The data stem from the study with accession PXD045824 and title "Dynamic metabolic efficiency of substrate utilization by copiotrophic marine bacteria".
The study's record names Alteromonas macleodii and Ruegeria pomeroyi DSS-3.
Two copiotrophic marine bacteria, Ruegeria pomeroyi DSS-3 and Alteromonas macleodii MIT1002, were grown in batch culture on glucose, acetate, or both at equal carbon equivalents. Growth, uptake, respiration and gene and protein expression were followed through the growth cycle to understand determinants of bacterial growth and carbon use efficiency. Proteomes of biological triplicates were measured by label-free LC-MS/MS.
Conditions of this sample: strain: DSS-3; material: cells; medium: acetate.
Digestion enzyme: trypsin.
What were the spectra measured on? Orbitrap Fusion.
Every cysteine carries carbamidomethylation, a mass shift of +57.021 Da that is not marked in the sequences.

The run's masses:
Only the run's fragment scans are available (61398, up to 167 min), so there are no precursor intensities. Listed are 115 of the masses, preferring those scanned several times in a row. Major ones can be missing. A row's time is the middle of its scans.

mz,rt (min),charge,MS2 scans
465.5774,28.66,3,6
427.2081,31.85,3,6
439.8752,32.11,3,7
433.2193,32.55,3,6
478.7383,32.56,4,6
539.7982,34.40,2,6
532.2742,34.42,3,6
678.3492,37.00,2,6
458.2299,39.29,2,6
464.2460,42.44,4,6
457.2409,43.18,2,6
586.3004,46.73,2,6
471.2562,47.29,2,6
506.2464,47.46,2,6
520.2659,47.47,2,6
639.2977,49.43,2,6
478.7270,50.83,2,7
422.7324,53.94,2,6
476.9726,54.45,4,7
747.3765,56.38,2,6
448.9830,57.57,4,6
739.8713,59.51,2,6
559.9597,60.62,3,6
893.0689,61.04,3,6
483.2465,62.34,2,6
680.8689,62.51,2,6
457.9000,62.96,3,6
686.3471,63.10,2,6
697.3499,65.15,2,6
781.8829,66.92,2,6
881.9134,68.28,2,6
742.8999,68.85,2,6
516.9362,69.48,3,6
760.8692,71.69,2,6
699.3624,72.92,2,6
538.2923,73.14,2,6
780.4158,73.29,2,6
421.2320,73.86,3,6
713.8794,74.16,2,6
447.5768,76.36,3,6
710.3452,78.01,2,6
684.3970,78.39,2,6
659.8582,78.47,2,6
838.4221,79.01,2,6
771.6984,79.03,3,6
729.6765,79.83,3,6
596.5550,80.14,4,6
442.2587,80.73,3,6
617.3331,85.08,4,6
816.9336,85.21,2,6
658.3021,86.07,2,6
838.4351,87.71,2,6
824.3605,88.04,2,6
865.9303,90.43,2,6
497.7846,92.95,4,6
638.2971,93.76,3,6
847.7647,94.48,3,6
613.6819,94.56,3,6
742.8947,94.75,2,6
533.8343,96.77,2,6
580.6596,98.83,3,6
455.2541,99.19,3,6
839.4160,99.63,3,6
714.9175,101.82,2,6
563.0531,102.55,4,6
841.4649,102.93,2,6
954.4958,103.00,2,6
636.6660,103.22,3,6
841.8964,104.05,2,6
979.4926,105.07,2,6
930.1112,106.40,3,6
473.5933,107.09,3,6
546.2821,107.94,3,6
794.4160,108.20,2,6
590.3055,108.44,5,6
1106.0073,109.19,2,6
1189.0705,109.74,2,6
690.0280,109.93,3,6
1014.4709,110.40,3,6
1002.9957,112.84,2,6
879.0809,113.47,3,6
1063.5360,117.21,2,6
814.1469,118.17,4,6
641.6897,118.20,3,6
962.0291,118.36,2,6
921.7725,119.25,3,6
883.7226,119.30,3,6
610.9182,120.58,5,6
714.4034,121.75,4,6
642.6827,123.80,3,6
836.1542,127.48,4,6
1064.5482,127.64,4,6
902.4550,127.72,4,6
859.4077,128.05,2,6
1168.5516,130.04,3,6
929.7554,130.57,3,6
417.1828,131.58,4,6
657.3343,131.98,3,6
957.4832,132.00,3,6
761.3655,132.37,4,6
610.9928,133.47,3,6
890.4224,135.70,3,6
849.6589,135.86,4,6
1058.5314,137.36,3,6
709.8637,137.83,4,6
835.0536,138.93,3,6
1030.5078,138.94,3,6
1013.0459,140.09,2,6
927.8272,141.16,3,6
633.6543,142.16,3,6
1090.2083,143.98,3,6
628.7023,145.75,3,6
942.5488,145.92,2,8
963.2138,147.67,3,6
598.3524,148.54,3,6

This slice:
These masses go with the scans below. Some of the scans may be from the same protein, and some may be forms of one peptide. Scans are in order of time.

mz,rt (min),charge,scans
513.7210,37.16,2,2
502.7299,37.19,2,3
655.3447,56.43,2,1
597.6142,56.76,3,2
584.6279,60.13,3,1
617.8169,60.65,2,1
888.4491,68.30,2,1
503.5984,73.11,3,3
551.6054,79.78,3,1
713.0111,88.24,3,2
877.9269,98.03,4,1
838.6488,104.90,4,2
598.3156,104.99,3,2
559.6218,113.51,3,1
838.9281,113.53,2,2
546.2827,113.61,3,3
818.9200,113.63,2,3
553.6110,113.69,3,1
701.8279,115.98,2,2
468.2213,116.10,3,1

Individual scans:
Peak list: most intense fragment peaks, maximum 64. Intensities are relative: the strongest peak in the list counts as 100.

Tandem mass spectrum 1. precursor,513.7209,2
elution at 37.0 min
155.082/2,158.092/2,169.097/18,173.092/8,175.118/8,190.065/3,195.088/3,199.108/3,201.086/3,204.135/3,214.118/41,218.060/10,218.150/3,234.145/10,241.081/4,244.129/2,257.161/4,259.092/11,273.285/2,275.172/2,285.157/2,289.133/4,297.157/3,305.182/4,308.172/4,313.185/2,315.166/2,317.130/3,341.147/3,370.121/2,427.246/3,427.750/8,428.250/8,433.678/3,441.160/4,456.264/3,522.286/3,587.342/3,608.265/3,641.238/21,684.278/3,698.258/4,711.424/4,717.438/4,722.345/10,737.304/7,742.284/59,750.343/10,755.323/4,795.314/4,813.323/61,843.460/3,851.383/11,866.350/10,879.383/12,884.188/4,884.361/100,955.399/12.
Marked peaks: 370.121 = y3 | 441.160 = y4 | 641.238 = y6 | 742.284 = y7 | 813.323 = y8 | 884.361 = y9 | 955.399 = y10 | 214.118 = b3 | 285.157 = b4 | 879.383 = b10 | 795.314 = y8-H2O | 866.350 = y9-H2O | 257.161 = a4 | 851.383 = a10 | 155.082 = internal-AT-H2O | 173.092 = internal-AT | 201.086 = internal-EA | 244.129 = internal-AAT | 315.166 = internal-AAAT
Peptide call: AAAATEAAAEE, carrying a sodium ion in place of a proton (+21.982 Da) at an undetermined site (prob. 90%)

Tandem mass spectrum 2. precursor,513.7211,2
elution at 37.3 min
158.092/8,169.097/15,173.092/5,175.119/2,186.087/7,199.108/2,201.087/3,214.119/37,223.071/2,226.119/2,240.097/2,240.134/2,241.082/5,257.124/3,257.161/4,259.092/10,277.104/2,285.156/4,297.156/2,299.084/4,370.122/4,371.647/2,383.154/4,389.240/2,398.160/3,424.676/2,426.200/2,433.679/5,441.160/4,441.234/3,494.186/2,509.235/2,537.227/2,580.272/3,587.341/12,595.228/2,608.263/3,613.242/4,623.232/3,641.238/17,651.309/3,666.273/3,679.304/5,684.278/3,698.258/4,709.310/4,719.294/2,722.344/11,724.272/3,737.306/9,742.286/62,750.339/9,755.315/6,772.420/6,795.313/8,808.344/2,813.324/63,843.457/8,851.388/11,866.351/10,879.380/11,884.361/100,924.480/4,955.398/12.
The same precursor as scan 1 and at about the same time. A modification may sit on another residue here, which would move the fragments between the two sites. Recurring here: scan 1's b3, b4, b10, y6, y7, y8, y9 and y10.
Marked peaks: 277.104 = y2 | 641.238 = y6 | 742.286 = y7 | 813.324 = y8 | 884.361 = y9 | 955.398 = y10 | 214.119 = b3 | 285.156 = b4 | 537.227 = b6 | 608.263 = b7 | 679.304 = b8 | 750.339 = b9 | 879.380 = b10 | 259.092 = y2-H2O | 623.232 = y6-H2O | 724.272 = y7-H2O | 795.313 = y8-H2O | 866.351 = y9-H2O | 257.161 = a4 | 509.235 = a6 | 580.272 = a7 | 651.309 = a8 | 722.344 = a9 | 851.388 = a10 | 173.092 = internal-AT | 201.087 = internal-AE | 223.071 = internal-E[Cation:Na]A
Peptide call: AAAATEAAAEE and a sodium ion in place of a proton (+21.982 Da), position not fixed by the fragments (prob. 90%)

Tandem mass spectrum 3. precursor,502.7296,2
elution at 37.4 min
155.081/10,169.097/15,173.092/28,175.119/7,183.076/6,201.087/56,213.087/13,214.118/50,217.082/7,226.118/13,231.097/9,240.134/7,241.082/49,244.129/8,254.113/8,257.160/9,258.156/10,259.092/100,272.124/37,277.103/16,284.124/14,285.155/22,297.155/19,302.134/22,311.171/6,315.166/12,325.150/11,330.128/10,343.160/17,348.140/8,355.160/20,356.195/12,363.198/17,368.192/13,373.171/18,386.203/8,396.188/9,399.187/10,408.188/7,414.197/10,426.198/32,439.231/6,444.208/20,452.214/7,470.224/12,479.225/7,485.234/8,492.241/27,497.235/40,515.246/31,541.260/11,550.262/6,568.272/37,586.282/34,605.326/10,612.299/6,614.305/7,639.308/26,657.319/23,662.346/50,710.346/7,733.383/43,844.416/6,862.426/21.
Compared with scan 1, this peptide measures about 21.98 Da lighter. Recurring here: that scan's b3 and b4. Shifted by that mass: scan 1's y3 to 348.140.
Marked peaks: 277.103 = y2 | 348.140 = y3 | 214.118 = b3 | 285.155 = b4 | 386.203 = b5 | 515.246 = b6 | 586.282 = b7 | 657.319 = b8 | 259.092 = y2-H2O | 330.128 = y3-H2O | 368.192 = b5-H2O | 497.235 = b6-H2O | 568.272 = b7-H2O | 639.308 = b8-H2O | 710.346 = b9-H2O | 257.160 = a4 | 226.118 = internal-AAT-H2O | 244.129 = internal-AAT | 254.113 = internal-EAA-H2O | 272.124 = internal-EAA | 284.124 = internal-ATE-H2O | 302.134 = internal-ATE | 315.166 = internal-AAAT | 343.160 = internal-EAAA | 373.171 = internal-AATE
Peptide call: AAAATEAAAEE (prob. 99%)

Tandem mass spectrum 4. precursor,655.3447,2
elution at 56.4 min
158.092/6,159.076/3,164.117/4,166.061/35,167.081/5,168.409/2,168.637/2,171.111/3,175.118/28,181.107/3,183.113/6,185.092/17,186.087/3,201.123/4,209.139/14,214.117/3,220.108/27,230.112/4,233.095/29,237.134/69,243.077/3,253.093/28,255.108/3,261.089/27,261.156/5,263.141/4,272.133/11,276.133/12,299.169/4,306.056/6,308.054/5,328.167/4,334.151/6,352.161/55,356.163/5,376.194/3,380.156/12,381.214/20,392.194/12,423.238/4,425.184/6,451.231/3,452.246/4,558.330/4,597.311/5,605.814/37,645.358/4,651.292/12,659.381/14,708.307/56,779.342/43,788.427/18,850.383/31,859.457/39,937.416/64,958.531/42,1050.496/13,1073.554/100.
Marked peaks: 175.118 = y1 | 558.330 = y5 | 659.381 = y6 | 788.427 = y7 | 859.457 = y8 | 958.531 = y9 | 1073.554 = y10 | 605.814 = y11++ | 237.134 = b2 | 352.161 = b3 | 451.231 = b4 | 158.092 = y1-NH3 | 334.151 = b3-H2O | 209.139 = a2 | 171.111 = internal-VA | 253.093 = internal-HD
Peptide call: VHDVAETAQALR (prob. 99%)

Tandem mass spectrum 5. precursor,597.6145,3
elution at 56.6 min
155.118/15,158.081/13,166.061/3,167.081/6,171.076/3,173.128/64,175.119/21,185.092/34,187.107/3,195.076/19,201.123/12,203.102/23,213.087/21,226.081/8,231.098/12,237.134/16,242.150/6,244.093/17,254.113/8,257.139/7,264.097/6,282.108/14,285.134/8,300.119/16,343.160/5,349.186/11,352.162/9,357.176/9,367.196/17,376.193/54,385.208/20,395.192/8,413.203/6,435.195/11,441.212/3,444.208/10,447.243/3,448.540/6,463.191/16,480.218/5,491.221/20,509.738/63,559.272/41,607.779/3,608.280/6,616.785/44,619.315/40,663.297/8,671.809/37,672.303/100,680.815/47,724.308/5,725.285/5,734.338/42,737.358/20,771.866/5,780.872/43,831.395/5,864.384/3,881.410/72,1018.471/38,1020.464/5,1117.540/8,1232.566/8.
Marked peaks: 175.119 = y1 | 376.193 = y3 | 491.221 = y4 | 619.315 = y5 | 734.338 = y6 | 881.410 = y7 | 441.212 = y7++ | 1018.471 = y8 | 509.738 = y8++ | 1117.540 = y9 | 1232.566 = y10 | 616.785 = y10++ | 680.815 = y11++ | 737.358 = y12++ | 780.872 = y13++ | 831.395 = y14++ | 231.098 = b2 | 559.272 = b5 | 864.384 = y7-NH3 | 607.779 = y10-H2O++ | 671.809 = y11-H2O++ | 672.303 = y11-NH3++ | 771.866 = y13-H2O++ | 213.087 = b2-H2O | 300.119 = b3-H2O | 413.203 = b4-H2O | 203.102 = a2 | 173.128 = internal-SI-CO | 201.123 = internal-SI | 237.134 = internal-VH | 242.150 = internal-IQ | 244.093 = internal-QD | 257.139 = internal-HF-CO | 285.134 = internal-HF | 343.160 = internal-QDV | 352.162 = internal-DVH | 357.176 = internal-IQD | 444.208 = internal-SIQD | 480.218 = internal-QDVH
Peptide call: ETSIQDVHFDKDSNR (prob. 99%)

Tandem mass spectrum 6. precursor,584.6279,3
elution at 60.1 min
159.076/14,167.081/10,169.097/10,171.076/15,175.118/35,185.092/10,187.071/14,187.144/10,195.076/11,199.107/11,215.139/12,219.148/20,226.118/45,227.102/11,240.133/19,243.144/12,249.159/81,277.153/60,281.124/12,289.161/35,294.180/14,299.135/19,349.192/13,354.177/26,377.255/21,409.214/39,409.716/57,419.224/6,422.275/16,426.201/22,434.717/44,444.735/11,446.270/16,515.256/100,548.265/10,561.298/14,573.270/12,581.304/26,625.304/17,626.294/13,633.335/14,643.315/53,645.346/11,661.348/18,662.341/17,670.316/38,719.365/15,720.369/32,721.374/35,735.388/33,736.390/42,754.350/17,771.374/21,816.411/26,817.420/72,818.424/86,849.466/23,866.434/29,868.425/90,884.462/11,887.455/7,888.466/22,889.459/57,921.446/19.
Marked peaks: 175.118 = y1 | 289.161 = y2 | 515.256 = y4 | 643.315 = y5 | 771.374 = y6 | 868.425 = y7 | 434.717 = y7++ | 581.304 = y10++ | 645.346 = y11++ | 187.071 = b2 | 625.304 = y5-H2O | 626.294 = y5-NH3 | 754.350 = y6-NH3 | 426.201 = y7-NH3++ | 573.270 = b5-H2O | 670.316 = b6-H2O | 866.434 = b8-H2O | 159.076 = a2 | 294.180 = internal-PPV | 354.177 = internal-PQQ | 422.275 = internal-KPPV
Peptide call: EGFEKPPVPQQPENR (prob. 99%)

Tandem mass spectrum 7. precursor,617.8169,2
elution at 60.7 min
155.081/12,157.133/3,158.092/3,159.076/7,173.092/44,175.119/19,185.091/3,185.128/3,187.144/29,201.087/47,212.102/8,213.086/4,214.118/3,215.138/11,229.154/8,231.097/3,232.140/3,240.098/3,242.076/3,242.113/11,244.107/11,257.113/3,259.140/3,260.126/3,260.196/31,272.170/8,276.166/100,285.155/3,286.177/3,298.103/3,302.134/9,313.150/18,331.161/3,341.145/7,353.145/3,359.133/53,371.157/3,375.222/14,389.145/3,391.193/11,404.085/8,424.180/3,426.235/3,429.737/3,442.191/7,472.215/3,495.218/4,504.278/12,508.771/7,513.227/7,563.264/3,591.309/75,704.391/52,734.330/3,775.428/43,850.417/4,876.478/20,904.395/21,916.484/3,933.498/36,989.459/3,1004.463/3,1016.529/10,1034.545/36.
Marked peaks: 175.119 = y1 | 276.166 = y2 | 391.193 = y3 | 504.278 = y4 | 591.309 = y5 | 704.391 = y6 | 775.428 = y7 | 876.478 = y8 | 933.498 = y9 | 1034.545 = y10 | 201.087 = b2 | 302.134 = b3 | 158.092 = y1-NH3 | 259.140 = y2-NH3 | 429.737 = y8-H2O++ | 1016.529 = y10-H2O | 508.771 = y10-H2O++ | 341.145 = b4-H2O | 442.191 = b5-H2O | 513.227 = b6-H2O | 173.092 = a2 | 157.133 = internal-AI-CO | 159.076 = internal-TG | 185.128 = internal-AI | 213.086 = internal-ET-H2O | 231.097 = internal-ET | 242.113 = internal-TGT-H2O | 260.126 = internal-TGT | 286.177 = internal-TAI | 331.161 = internal-TGTA
Peptide call: AETGTAISIDTR (prob. 99%)

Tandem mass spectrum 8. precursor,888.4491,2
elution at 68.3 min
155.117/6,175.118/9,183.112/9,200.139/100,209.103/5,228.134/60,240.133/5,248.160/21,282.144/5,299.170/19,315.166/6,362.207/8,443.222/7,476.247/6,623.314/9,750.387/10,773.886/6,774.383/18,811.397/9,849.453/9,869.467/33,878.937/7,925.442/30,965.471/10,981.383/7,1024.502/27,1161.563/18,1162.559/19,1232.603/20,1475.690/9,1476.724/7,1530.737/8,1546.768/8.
Marked peaks: 175.118 = y1 | 750.387 = y6 | 849.453 = y7 | 200.139 = b2 | 1530.737 = b14 | 183.112 = b2-NH3
Peptide call: KAAEQGVENVEFVEAR (prob. 85%)
Likely co-fragmented peptide: NIASGVAHVNSTFNNTK (2+, m/z 887.44): 228.134 = b2 | 248.160 = y2 | 299.170 = b3 | 443.222 = b5 | 476.247 = y4 | 623.314 = y5 | 811.397 = y7 | 925.442 = y8 | 1024.502 = y9 | 1161.563 = y10 | 1232.603 = y11 | 1546.768 = y15

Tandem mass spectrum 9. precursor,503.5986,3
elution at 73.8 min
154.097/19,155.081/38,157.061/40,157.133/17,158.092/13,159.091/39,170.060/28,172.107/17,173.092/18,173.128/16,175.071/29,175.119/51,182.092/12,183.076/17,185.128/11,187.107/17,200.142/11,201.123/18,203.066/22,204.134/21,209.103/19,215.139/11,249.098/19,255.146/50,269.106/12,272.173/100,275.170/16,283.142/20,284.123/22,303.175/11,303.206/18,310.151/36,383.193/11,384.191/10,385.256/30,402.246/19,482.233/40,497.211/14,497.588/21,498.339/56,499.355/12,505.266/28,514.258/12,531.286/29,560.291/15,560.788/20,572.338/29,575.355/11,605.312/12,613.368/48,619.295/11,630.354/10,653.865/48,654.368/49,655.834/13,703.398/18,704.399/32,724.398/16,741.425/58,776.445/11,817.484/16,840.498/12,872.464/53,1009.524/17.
Marked peaks: 275.170 = y3 | 531.286 = y5 | 630.354 = y6 | 840.498 = y8 | 572.338 = y10++ | 653.865 = y11++ | 203.066 = b2 | 201.123 = y2-NH3 | 514.258 = y5-NH3 | 175.071 = a2 | 654.368 = y11++ M+1
Peptide call: SDYFRPLVQQGAK (prob. 99%)
Likely co-fragmented peptide: QATAQHMQDLLPR (3+, m/z 503.59): 175.119 = y1 | 272.173 = y2 | 385.256 = y3 | 498.339 = y4 | 613.368 = y5 | 741.425 = y6 | 872.464 = y7 | 1009.524 = y8

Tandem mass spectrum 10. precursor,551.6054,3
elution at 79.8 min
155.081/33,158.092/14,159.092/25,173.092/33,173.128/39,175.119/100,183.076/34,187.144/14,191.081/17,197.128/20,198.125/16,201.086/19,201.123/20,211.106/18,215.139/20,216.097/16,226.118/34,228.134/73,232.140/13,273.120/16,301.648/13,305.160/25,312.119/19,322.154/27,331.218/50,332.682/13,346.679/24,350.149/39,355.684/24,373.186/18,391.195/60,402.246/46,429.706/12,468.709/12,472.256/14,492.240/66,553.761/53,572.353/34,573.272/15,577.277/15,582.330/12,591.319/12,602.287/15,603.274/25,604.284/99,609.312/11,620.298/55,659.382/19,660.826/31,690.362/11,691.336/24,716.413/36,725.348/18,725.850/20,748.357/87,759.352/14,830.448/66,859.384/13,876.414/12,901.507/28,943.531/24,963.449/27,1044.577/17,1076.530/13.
Marked peaks: 175.119 = y1 | 492.240 = y4 | 620.298 = y5 | 691.336 = y6 | 748.357 = y7 | 876.414 = y8 | 963.449 = y9 | 1076.530 = y10 | 228.134 = b2 | 391.195 = b3 | 577.277 = b4 | 690.362 = b5 | 158.092 = y1-NH3 | 273.120 = y2-NH3 | 602.287 = y5-H2O | 603.274 = y5-NH3 | 301.648 = y5-H2O++ | 859.384 = y8-NH3 | 429.706 = y8-H2O++ | 211.106 = b2-NH3 | 373.186 = b3-H2O | 159.092 = imm(W)
Peptide call: VQYWLSQGAQTTDR (prob. 99%)

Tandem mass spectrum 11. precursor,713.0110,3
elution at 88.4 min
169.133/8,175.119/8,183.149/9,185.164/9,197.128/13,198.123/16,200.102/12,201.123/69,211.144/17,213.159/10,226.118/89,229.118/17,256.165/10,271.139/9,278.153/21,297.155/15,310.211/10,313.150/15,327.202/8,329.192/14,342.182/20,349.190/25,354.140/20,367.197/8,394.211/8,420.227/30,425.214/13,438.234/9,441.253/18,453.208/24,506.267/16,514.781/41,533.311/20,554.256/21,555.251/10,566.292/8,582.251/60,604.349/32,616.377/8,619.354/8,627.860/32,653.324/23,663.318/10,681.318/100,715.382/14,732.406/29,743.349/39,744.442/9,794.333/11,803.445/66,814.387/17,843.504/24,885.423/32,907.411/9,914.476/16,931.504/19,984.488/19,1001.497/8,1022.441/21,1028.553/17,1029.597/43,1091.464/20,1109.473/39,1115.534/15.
Marked peaks: 278.153 = y2 | 349.190 = y3 | 420.227 = y4 | 533.311 = y5 | 604.349 = y6 | 732.406 = y7 | 803.445 = y8 | 931.504 = y9 | 1028.553 = y10 | 514.781 = y10++ | 229.118 = b2 | 582.251 = b5 | 681.318 = b6 | 907.411 = b8 | 1022.441 = b9 | 1109.473 = b10 | 715.382 = y7-NH3 | 914.476 = y9-NH3 | 506.267 = y10-NH3++ | 1091.464 = b10-H2O | 201.123 = a2 | 554.256 = a5 | 653.324 = a6 | 169.133 = internal-VP-CO | 197.128 = internal-VP | 198.123 = internal-PQ-CO | 200.102 = internal-QA | 226.118 = internal-PQ | 256.165 = internal-ALA | 271.139 = internal-AQA | 297.155 = internal-PQA | 313.150 = internal-SPQ | 327.202 = internal-ALAA | 354.140 = internal-TDH | 425.214 = internal-PQAQ | 453.208 = internal-TDHV
Peptide call: DITDHVPEDSPQAQALAAMK (prob. 99%)

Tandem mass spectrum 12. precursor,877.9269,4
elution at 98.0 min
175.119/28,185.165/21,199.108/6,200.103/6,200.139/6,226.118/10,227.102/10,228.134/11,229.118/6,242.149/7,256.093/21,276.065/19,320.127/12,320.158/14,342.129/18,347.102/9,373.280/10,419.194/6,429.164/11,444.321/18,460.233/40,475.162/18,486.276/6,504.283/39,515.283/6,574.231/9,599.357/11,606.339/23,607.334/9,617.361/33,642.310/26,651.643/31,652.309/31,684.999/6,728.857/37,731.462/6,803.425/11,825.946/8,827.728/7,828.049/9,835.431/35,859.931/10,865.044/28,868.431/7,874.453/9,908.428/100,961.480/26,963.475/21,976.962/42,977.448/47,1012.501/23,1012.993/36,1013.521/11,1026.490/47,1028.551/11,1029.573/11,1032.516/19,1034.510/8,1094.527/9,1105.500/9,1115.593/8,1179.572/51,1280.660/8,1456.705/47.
Marked peaks: 1028.551 = y10 | 1115.593 = y11 | 1456.705 = y14 | 728.857 = y14++ | 908.428 = b16++ | 976.962 = b17++ | 651.643 = b17+++ | 1026.490 = b18++ | 342.129 = internal-PED | 429.164 = internal-PEDS
Peptide call: RDFEVIEGGPDRDITDHVPEDSPQAQALAAMK isolated at M+1 (prob. 60%)

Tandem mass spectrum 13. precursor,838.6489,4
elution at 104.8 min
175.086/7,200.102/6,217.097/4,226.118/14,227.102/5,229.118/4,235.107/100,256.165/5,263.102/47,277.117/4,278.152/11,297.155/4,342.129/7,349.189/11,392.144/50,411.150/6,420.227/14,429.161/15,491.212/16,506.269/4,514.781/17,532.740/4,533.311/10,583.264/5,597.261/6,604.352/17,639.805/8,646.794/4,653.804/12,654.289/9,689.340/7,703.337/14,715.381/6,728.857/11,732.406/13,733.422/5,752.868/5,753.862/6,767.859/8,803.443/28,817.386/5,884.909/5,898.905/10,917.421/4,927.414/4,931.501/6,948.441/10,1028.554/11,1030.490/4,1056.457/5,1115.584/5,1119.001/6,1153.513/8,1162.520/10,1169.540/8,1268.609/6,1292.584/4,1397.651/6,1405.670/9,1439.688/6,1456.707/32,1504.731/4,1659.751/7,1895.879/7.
Against scan 11, this peptide measures about 1214.56 Da heavier. Shared peaks include that scan's y4, y5, y6, y7, y8, y9, y10 and y10++. Moved by the same mass: scan 11's b6 to 1895.879 (b17 here).
Marked peaks: 278.152 = y2 | 349.189 = y3 | 420.227 = y4 | 533.311 = y5 | 604.352 = y6 | 732.406 = y7 | 803.443 = y8 | 931.501 = y9 | 1028.554 = y10 | 514.781 = y10++ | 1115.584 = y11 | 1456.707 = y14 | 728.857 = y14++ | 1030.490 = y29+++ | 263.102 = b2 | 392.144 = b3 | 491.212 = b4 | 1659.751 = b15 | 898.905 = b16++ | 1895.879 = b17 | 948.441 = b17++ | 1119.001 = b20++ | 1162.520 = b21++ | 715.381 = y7-NH3 | 506.269 = y10-NH3++ | 1439.688 = y14-NH3 | 1153.513 = b21-H2O++ | 235.107 = a2 | 200.102 = internal-QA | 226.118 = internal-PQ | 227.102 = internal-PE | 229.118 = internal-EV | 256.165 = internal-ALA | 277.117 = internal-FE | 297.155 = internal-PQA | 342.129 = internal-PED | 429.161 = internal-PEDS
Peptide call: DFEVIEGGPDRDITDHVPEDSPQAQALAAMK (prob. 99%)

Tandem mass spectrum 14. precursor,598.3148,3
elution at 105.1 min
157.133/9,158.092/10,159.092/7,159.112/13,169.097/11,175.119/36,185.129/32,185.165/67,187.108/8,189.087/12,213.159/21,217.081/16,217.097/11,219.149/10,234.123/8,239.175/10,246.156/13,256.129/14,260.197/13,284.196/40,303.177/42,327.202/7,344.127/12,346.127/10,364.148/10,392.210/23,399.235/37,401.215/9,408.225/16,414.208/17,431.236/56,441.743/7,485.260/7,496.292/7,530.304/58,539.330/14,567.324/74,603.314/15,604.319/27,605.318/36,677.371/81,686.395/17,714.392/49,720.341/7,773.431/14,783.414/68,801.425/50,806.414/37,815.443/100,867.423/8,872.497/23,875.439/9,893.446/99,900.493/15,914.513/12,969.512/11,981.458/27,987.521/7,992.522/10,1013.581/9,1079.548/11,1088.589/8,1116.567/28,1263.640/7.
Marked peaks: 175.119 = y1 | 246.156 = y2 | 303.177 = y3 | 431.236 = y4 | 530.304 = y5 | 677.371 = y6 | 806.414 = y7 | 893.446 = y8 | 992.522 = y9 | 1079.548 = y10 | 399.235 = b3 | 496.292 = b4 | 567.324 = b5 | 714.392 = b6 | 801.425 = b7 | 401.215 = b7++ | 900.493 = b8 | 987.521 = b9 | 1116.567 = b10 | 1263.640 = b11 | 158.092 = y1-NH3 | 414.208 = y4-NH3 | 875.439 = y8-H2O | 783.414 = b7-H2O | 392.210 = b7-H2O++ | 441.743 = b8-H2O++ | 969.512 = b9-H2O | 485.260 = b9-H2O++ | 539.330 = a5 | 686.395 = a6 | 773.431 = a7 | 872.497 = a8 | 159.112 = internal-SV-CO | 169.097 = internal-PA | 187.108 = internal-SV | 189.087 = internal-SE-CO | 217.081 = internal-SE | 364.148 = internal-SEF
Peptide call: RIEPAFSVSEFVQGAR (prob. 99%)

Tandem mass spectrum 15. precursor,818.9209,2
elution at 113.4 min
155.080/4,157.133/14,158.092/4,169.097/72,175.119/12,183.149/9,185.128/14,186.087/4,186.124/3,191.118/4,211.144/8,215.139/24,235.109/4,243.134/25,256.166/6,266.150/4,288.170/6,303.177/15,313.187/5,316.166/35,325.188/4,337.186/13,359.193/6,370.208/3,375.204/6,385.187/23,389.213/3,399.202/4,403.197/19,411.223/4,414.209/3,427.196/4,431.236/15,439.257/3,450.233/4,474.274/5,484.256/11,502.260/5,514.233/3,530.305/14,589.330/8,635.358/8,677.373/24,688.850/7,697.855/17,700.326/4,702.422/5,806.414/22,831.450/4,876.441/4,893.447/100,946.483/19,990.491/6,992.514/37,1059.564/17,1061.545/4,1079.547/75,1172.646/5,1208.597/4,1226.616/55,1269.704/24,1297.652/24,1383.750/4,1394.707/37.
Compared with scan 14, the neutral mass is about 156.10 Da lighter. The peaks in common include scan 14's y3, y4, y5, y6, y7, y8, y9 and y10. Shifted by that mass: that scan's b3 to 243.134 (b2 here), b5 to 411.223 (b4 here).
Marked peaks: 175.119 = y1 | 303.177 = y3 | 431.236 = y4 | 530.305 = y5 | 677.373 = y6 | 806.414 = y7 | 893.447 = y8 | 992.514 = y9 | 1079.547 = y10 | 1226.616 = y11 | 1297.652 = y12 | 1394.707 = y13 | 697.855 = y13++ | 243.134 = b2 | 411.223 = b4 | 158.092 = y1-NH3 | 414.209 = y4-NH3 | 1061.545 = y10-H2O | 1208.597 = y11-H2O | 688.850 = y13-H2O++ | 215.139 = a2 | 169.097 = internal-PA | 186.087 = internal-QG | 235.109 = internal-FS | 316.166 = internal-PAF | 375.204 = internal-FVQ | 403.197 = internal-PAFS
Peptide call: IEPAFSVSEFVQGAR (prob. 99%)

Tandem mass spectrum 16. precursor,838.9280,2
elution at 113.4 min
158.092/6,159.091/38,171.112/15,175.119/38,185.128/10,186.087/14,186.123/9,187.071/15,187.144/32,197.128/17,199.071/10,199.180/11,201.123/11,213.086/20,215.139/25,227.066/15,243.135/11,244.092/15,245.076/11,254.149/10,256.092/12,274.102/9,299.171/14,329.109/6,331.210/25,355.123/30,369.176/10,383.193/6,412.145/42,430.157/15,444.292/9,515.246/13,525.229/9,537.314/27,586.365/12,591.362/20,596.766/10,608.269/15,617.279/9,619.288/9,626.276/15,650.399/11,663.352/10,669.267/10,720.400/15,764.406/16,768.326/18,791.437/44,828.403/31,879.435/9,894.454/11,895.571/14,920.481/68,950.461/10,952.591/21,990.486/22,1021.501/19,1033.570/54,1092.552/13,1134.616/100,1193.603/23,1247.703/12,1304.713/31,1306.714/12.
Marked peaks: 175.119 = y1 | 331.210 = y3 | 444.292 = y4 | 591.362 = y5 | 720.400 = y6 | 791.437 = y7 | 920.481 = y8 | 1033.570 = y9 | 1134.616 = y10 | 1247.703 = y11 | 1304.713 = y12 | 245.076 = b2 | 430.157 = b4 | 158.092 = y1-NH3 | 227.066 = b2-H2O | 355.123 = b3-H2O | 412.145 = b4-H2O | 525.229 = b5-H2O | 626.276 = b6-H2O | 171.112 = internal-GL | 186.087 = internal-QG | 187.144 = internal-LT-CO | 197.128 = internal-LT-H2O | 215.139 = internal-LT | 243.135 = internal-IE | 244.092 = internal-DQ | 299.171 = internal-QGL
Peptide call: EDQGLTIEAEFIGVR (prob. 99%)

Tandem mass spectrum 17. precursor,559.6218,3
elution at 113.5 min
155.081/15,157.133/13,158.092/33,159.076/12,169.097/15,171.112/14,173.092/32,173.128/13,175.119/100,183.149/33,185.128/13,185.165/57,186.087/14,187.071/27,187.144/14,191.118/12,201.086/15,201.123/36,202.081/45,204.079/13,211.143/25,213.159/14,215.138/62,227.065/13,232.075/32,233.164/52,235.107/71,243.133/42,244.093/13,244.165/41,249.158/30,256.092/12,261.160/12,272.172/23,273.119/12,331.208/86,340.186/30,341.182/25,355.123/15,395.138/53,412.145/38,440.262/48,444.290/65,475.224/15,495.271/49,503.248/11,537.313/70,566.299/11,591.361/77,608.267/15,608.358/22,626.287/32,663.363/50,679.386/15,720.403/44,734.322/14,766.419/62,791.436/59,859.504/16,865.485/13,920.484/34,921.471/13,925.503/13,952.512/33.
The same neutral mass as scan 16, in a different charge state and at about the same time. Shared peaks include scan 16's y1, y3, y4, y5, y6, y7 and y8.
Marked peaks: 175.119 = y1 | 331.208 = y3 | 444.290 = y4 | 591.361 = y5 | 720.403 = y6 | 791.436 = y7 | 920.484 = y8 | 158.092 = y1-NH3 | 227.065 = b2-H2O | 355.123 = b3-H2O | 412.145 = b4-H2O
Peptide call: EDQGLTIEAEFIGVR (prob. 99%)

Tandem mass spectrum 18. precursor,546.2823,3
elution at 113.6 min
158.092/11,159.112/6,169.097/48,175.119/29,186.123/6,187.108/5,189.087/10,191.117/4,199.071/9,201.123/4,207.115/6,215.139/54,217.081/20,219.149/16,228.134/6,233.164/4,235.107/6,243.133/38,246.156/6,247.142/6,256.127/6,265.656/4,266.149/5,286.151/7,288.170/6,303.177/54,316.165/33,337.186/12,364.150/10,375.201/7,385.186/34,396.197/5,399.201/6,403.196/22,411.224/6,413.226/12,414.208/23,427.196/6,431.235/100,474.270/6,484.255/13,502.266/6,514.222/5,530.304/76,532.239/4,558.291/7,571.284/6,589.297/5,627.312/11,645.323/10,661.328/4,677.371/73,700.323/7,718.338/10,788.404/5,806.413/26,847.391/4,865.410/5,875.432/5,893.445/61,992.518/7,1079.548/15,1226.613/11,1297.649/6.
Same neutral mass as scan 15, in a different charge state and at about the same time. Shared peaks include that scan's y5, y6, y7, y8, y9, y10, y11 and y12.
Marked peaks: 175.119 = y1 | 246.156 = y2 | 303.177 = y3 | 431.235 = y4 | 530.304 = y5 | 265.656 = y5++ | 677.371 = y6 | 806.413 = y7 | 893.445 = y8 | 992.518 = y9 | 1079.548 = y10 | 1226.613 = y11 | 1297.649 = y12 | 243.133 = b2 | 411.224 = b4 | 558.291 = b5 | 645.323 = b6 | 158.092 = y1-NH3 | 286.151 = y3-NH3 | 413.226 = y4-H2O | 414.208 = y4-NH3 | 788.404 = y7-H2O | 875.432 = y8-H2O | 627.312 = b6-H2O | 215.139 = a2 | 159.112 = internal-SV-CO | 169.097 = internal-PA | 187.108 = internal-SV | 189.087 = internal-SE-CO | 199.071 = internal-SE-H2O | 217.081 = internal-SE | 219.149 = internal-FV-CO | 228.134 = internal-VQ | 235.107 = internal-FS | 247.142 = internal-FV | 316.165 = internal-PAF | 364.150 = internal-SEF | 375.201 = internal-FVQ | 403.196 = internal-PAFS | 502.266 = internal-PAFSV | 589.297 = internal-PAFSVS
Peptide call: IEPAFSVSEFVQGAR (prob. 99%)

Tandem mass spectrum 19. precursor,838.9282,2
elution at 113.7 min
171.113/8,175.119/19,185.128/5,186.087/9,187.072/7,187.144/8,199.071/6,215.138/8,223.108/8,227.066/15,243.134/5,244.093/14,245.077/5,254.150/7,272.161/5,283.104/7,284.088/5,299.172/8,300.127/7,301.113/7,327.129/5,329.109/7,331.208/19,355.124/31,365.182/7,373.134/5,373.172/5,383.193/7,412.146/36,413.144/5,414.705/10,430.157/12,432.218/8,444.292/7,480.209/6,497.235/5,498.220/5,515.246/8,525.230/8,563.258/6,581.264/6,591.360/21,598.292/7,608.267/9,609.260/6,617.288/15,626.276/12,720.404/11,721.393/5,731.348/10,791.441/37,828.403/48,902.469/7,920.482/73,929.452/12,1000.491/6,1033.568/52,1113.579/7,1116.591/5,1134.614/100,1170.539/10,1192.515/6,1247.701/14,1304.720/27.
Same precursor as scan 16 and at about the same time. The peaks in common include scan 16's y5, y6, y7, y8, y9, y10, y11 and y12.
Marked peaks: 175.119 = y1 | 331.208 = y3 | 444.292 = y4 | 591.360 = y5 | 720.404 = y6 | 791.441 = y7 | 920.482 = y8 | 1033.568 = y9 | 1134.614 = y10 | 1247.701 = y11 | 1304.720 = y12 | 245.077 = b2 | 373.134 = b3 | 430.157 = b4 | 902.469 = y8-H2O | 227.066 = b2-H2O | 355.124 = b3-H2O | 412.146 = b4-H2O | 525.230 = b5-H2O | 626.276 = b6-H2O | 171.113 = internal-GL | 186.087 = internal-QG | 187.144 = internal-LT-CO | 215.138 = internal-LT | 243.134 = internal-IE | 244.093 = internal-DQ | 254.150 = internal-GLT-H2O | 272.161 = internal-GLT | 299.172 = internal-QGL | 301.113 = internal-DQG
Peptide call: EDQGLTIEAEFIGVR (prob. 99%)

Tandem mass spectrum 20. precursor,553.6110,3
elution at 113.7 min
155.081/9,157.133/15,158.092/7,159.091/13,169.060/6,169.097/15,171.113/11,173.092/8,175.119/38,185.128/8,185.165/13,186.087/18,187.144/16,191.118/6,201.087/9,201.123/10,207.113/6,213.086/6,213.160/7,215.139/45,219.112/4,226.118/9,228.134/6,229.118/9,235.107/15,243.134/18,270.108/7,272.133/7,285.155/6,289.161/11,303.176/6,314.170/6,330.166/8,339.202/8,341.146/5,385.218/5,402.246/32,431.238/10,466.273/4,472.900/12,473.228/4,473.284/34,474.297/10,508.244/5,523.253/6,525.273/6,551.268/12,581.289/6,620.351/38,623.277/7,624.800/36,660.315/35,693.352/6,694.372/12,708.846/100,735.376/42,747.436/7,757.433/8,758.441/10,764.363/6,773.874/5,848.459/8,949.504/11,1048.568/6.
Compared with scan 15, this peptide measures about 21.98 Da heavier. Recurring here: scan 15's b2, y1, y3 and y4. Shifted by that mass, divided by the ion's charge: that scan's y13++ to 708.846.
Marked peaks: 175.119 = y1 | 303.176 = y3 | 431.238 = y4 | 551.268 = y10++ | 624.800 = y11++ | 660.315 = y12++ | 708.846 = y13++ | 472.900 = y13+++ | 243.134 = b2 | 158.092 = y1-NH3 | 764.363 = y14-H2O++ | 215.139 = a2 | 285.155 = internal-VQG
Peptide call: IEPAFSVSEFVQGAR + a sodium ion in place of a proton (+21.982 Da) (site open) (prob. 90%)

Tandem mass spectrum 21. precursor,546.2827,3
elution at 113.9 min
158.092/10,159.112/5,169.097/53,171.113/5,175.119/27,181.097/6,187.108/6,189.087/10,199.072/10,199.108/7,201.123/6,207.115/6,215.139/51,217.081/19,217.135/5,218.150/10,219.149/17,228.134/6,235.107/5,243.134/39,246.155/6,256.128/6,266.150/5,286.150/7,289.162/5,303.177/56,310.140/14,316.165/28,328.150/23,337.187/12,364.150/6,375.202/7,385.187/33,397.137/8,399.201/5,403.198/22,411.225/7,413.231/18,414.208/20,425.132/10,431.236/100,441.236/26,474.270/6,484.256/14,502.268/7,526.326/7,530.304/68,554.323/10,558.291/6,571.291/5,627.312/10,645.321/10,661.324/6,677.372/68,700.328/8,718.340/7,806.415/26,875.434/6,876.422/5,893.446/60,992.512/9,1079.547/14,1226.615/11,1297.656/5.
The same neutral mass as scan 15, at another charge. Recurring here: scan 15's y5, y6, y7, y8, y9, y10, y11 and y12.
Marked peaks: 175.119 = y1 | 246.155 = y2 | 303.177 = y3 | 431.236 = y4 | 530.304 = y5 | 677.372 = y6 | 806.415 = y7 | 893.446 = y8 | 992.512 = y9 | 1079.547 = y10 | 1226.615 = y11 | 1297.656 = y12 | 243.134 = b2 | 411.225 = b4 | 558.291 = b5 | 645.321 = b6 | 158.092 = y1-NH3 | 286.150 = y3-NH3 | 414.208 = y4-NH3 | 875.434 = y8-H2O | 876.422 = y8-NH3 | 627.312 = b6-H2O | 215.139 = a2 | 159.112 = internal-SV-CO | 169.097 = internal-PA | 187.108 = internal-SV | 189.087 = internal-SE-CO | 199.072 = internal-SE-H2O | 217.081 = internal-SE | 228.134 = internal-VQ | 235.107 = internal-FS | 316.165 = internal-PAF | 364.150 = internal-SEF | 375.202 = internal-FVQ | 403.198 = internal-PAFS | 502.268 = internal-PAFSV
Peptide call: IEPAFSVSEFVQGAR (prob. 99%)

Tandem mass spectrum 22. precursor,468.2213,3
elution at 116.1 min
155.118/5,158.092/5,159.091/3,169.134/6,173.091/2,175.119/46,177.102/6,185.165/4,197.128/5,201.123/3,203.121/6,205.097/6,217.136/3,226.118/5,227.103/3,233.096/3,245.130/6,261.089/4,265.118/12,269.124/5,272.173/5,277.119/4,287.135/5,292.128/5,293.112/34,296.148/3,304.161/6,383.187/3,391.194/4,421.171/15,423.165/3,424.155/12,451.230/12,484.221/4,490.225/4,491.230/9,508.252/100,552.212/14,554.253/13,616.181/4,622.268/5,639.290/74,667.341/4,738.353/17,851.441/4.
Marked peaks: 175.119 = y1 | 304.161 = y2 | 451.230 = y3 | 226.118 = y3++ | 508.252 = y4 | 639.290 = y5 | 738.353 = y6 | 851.441 = y7 | 292.128 = b3 | 421.171 = b4 | 552.212 = b5 | 158.092 = y1-NH3 | 287.135 = y2-NH3 | 491.230 = y4-NH3 | 622.268 = y5-NH3 | 177.102 = internal-GF-CO | 205.097 = internal-GF | 217.136 = internal-MI-CO | 233.096 = internal-EM-CO | 245.130 = internal-MI | 261.089 = internal-EM | 265.118 = internal-YE-CO | 277.119 = internal-FE | 293.112 = internal-YE | 424.155 = internal-YEM
Peptide call: GAYEMIVMGFER (prob. 99%)

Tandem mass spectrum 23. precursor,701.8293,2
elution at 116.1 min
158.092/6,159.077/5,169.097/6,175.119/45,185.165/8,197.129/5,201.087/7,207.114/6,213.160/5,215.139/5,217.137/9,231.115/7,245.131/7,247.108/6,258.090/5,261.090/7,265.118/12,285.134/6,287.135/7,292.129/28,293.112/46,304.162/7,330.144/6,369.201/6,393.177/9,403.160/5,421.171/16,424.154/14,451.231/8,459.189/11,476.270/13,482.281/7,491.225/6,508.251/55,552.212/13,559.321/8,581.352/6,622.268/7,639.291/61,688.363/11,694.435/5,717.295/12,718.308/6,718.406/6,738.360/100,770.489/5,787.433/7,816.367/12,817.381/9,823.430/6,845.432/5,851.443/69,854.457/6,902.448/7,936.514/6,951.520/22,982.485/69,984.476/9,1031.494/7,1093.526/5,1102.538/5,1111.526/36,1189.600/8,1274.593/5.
Same neutral mass as scan 22, in a different charge state and at about the same time. Shared peaks include that scan's b5, y1, y2, y3, y4, y5, y6 and y7.
Marked peaks: 175.119 = y1 | 304.162 = y2 | 451.231 = y3 | 508.251 = y4 | 639.291 = y5 | 738.360 = y6 | 851.443 = y7 | 982.485 = y8 | 1111.526 = y9 | 1274.593 = y10 | 292.129 = b3 | 421.171 = b4 | 552.212 = b5 | 158.092 = y1-NH3 | 287.135 = y2-NH3 | 491.225 = y4-NH3 | 622.268 = y5-NH3 | 403.160 = b4-H2O | 393.177 = a4 | 185.165 = internal-IV-CO | 213.160 = internal-IV | 217.137 = internal-MI-CO | 231.115 = internal-VM | 245.131 = internal-MI | 261.090 = internal-EM | 265.118 = internal-YE-CO | 293.112 = internal-YE | 424.154 = internal-YEM
Peptide call: GAYEMIVMGFER (prob. 99%)

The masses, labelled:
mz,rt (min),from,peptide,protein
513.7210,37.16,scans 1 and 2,AAAATEAAAEE with a sodium ion in place of a proton (+21.982 Da) (unlocalised),rpsP
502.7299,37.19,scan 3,AAAATEAAAEE,rpsP
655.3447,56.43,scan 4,VHDVAETAQALR,folP
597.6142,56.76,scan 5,ETSIQDVHFDKDSNR,"Transporter, Tim44 family (Q5LLN6)"
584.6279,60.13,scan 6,EGFEKPPVPQQPENR,"Transporter, Tim44 family (Q5LLN6)"
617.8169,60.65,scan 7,AETGTAISIDTR,folP
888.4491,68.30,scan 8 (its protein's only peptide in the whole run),KAAEQGVENVEFVEAR,Class I SAM-dependent methyltransferase (A0A9Q3ZMZ7) (rests on one peptide)
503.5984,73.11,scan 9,SDYFRPLVQQGAK,folP
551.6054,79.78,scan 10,VQYWLSQGAQTTDR,rpsP
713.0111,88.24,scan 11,DITDHVPEDSPQAQALAAMK,"Transporter, Tim44 family (Q5LLN6)"
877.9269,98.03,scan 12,RDFEVIEGGPDRDITDHVPEDSPQAQALAAMK isolated at M+1 (uncertain),"Transporter, Tim44 family (Q5LLN6), if the peptide is right"
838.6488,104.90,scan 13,DFEVIEGGPDRDITDHVPEDSPQAQALAAMK,"Transporter, Tim44 family (Q5LLN6)"
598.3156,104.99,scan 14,RIEPAFSVSEFVQGAR,"Transporter, Tim44 family (Q5LLN6)"
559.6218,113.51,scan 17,EDQGLTIEAEFIGVR,"Transporter, Tim44 family (Q5LLN6)"
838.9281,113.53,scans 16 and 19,EDQGLTIEAEFIGVR,"Transporter, Tim44 family (Q5LLN6)"
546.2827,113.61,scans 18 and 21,IEPAFSVSEFVQGAR,"Transporter, Tim44 family (Q5LLN6)"
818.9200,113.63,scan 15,IEPAFSVSEFVQGAR,"Transporter, Tim44 family (Q5LLN6)"
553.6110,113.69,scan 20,IEPAFSVSEFVQGAR with a sodium ion in place of a proton (+21.982 Da) (unlocalised),"Transporter, Tim44 family (Q5LLN6)"
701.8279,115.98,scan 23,GAYEMIVMGFER,"Transporter, Tim44 family (Q5LLN6)"
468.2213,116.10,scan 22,GAYEMIVMGFER,"Transporter, Tim44 family (Q5LLN6)"

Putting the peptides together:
- Scans 1, 2, 3 and 10: 2 peptides of Small ribosomal subunit protein bS16 (rpsP, Q5LNF2). These scans cover residues 59-72 and 111-121 of its 121 residues.
- Scans 4, 7 and 9: 3 peptides of Dihydropteroate synthase (folP, A0A850LLY5). These scans cover residues 2-14, 144-155 and 315-326 of its 332 residues.
- Scans 5, 6, 11, 13, 14, 15, 16, 17, 18, 19, 20, 21, 22 and 23: 8 peptides of Transporter, Tim44 family (SPO3886, Q5LLN6). These scans cover residues 30-44, 48-106 and 132-161 of its 218 residues. Scan 12 may belong here too.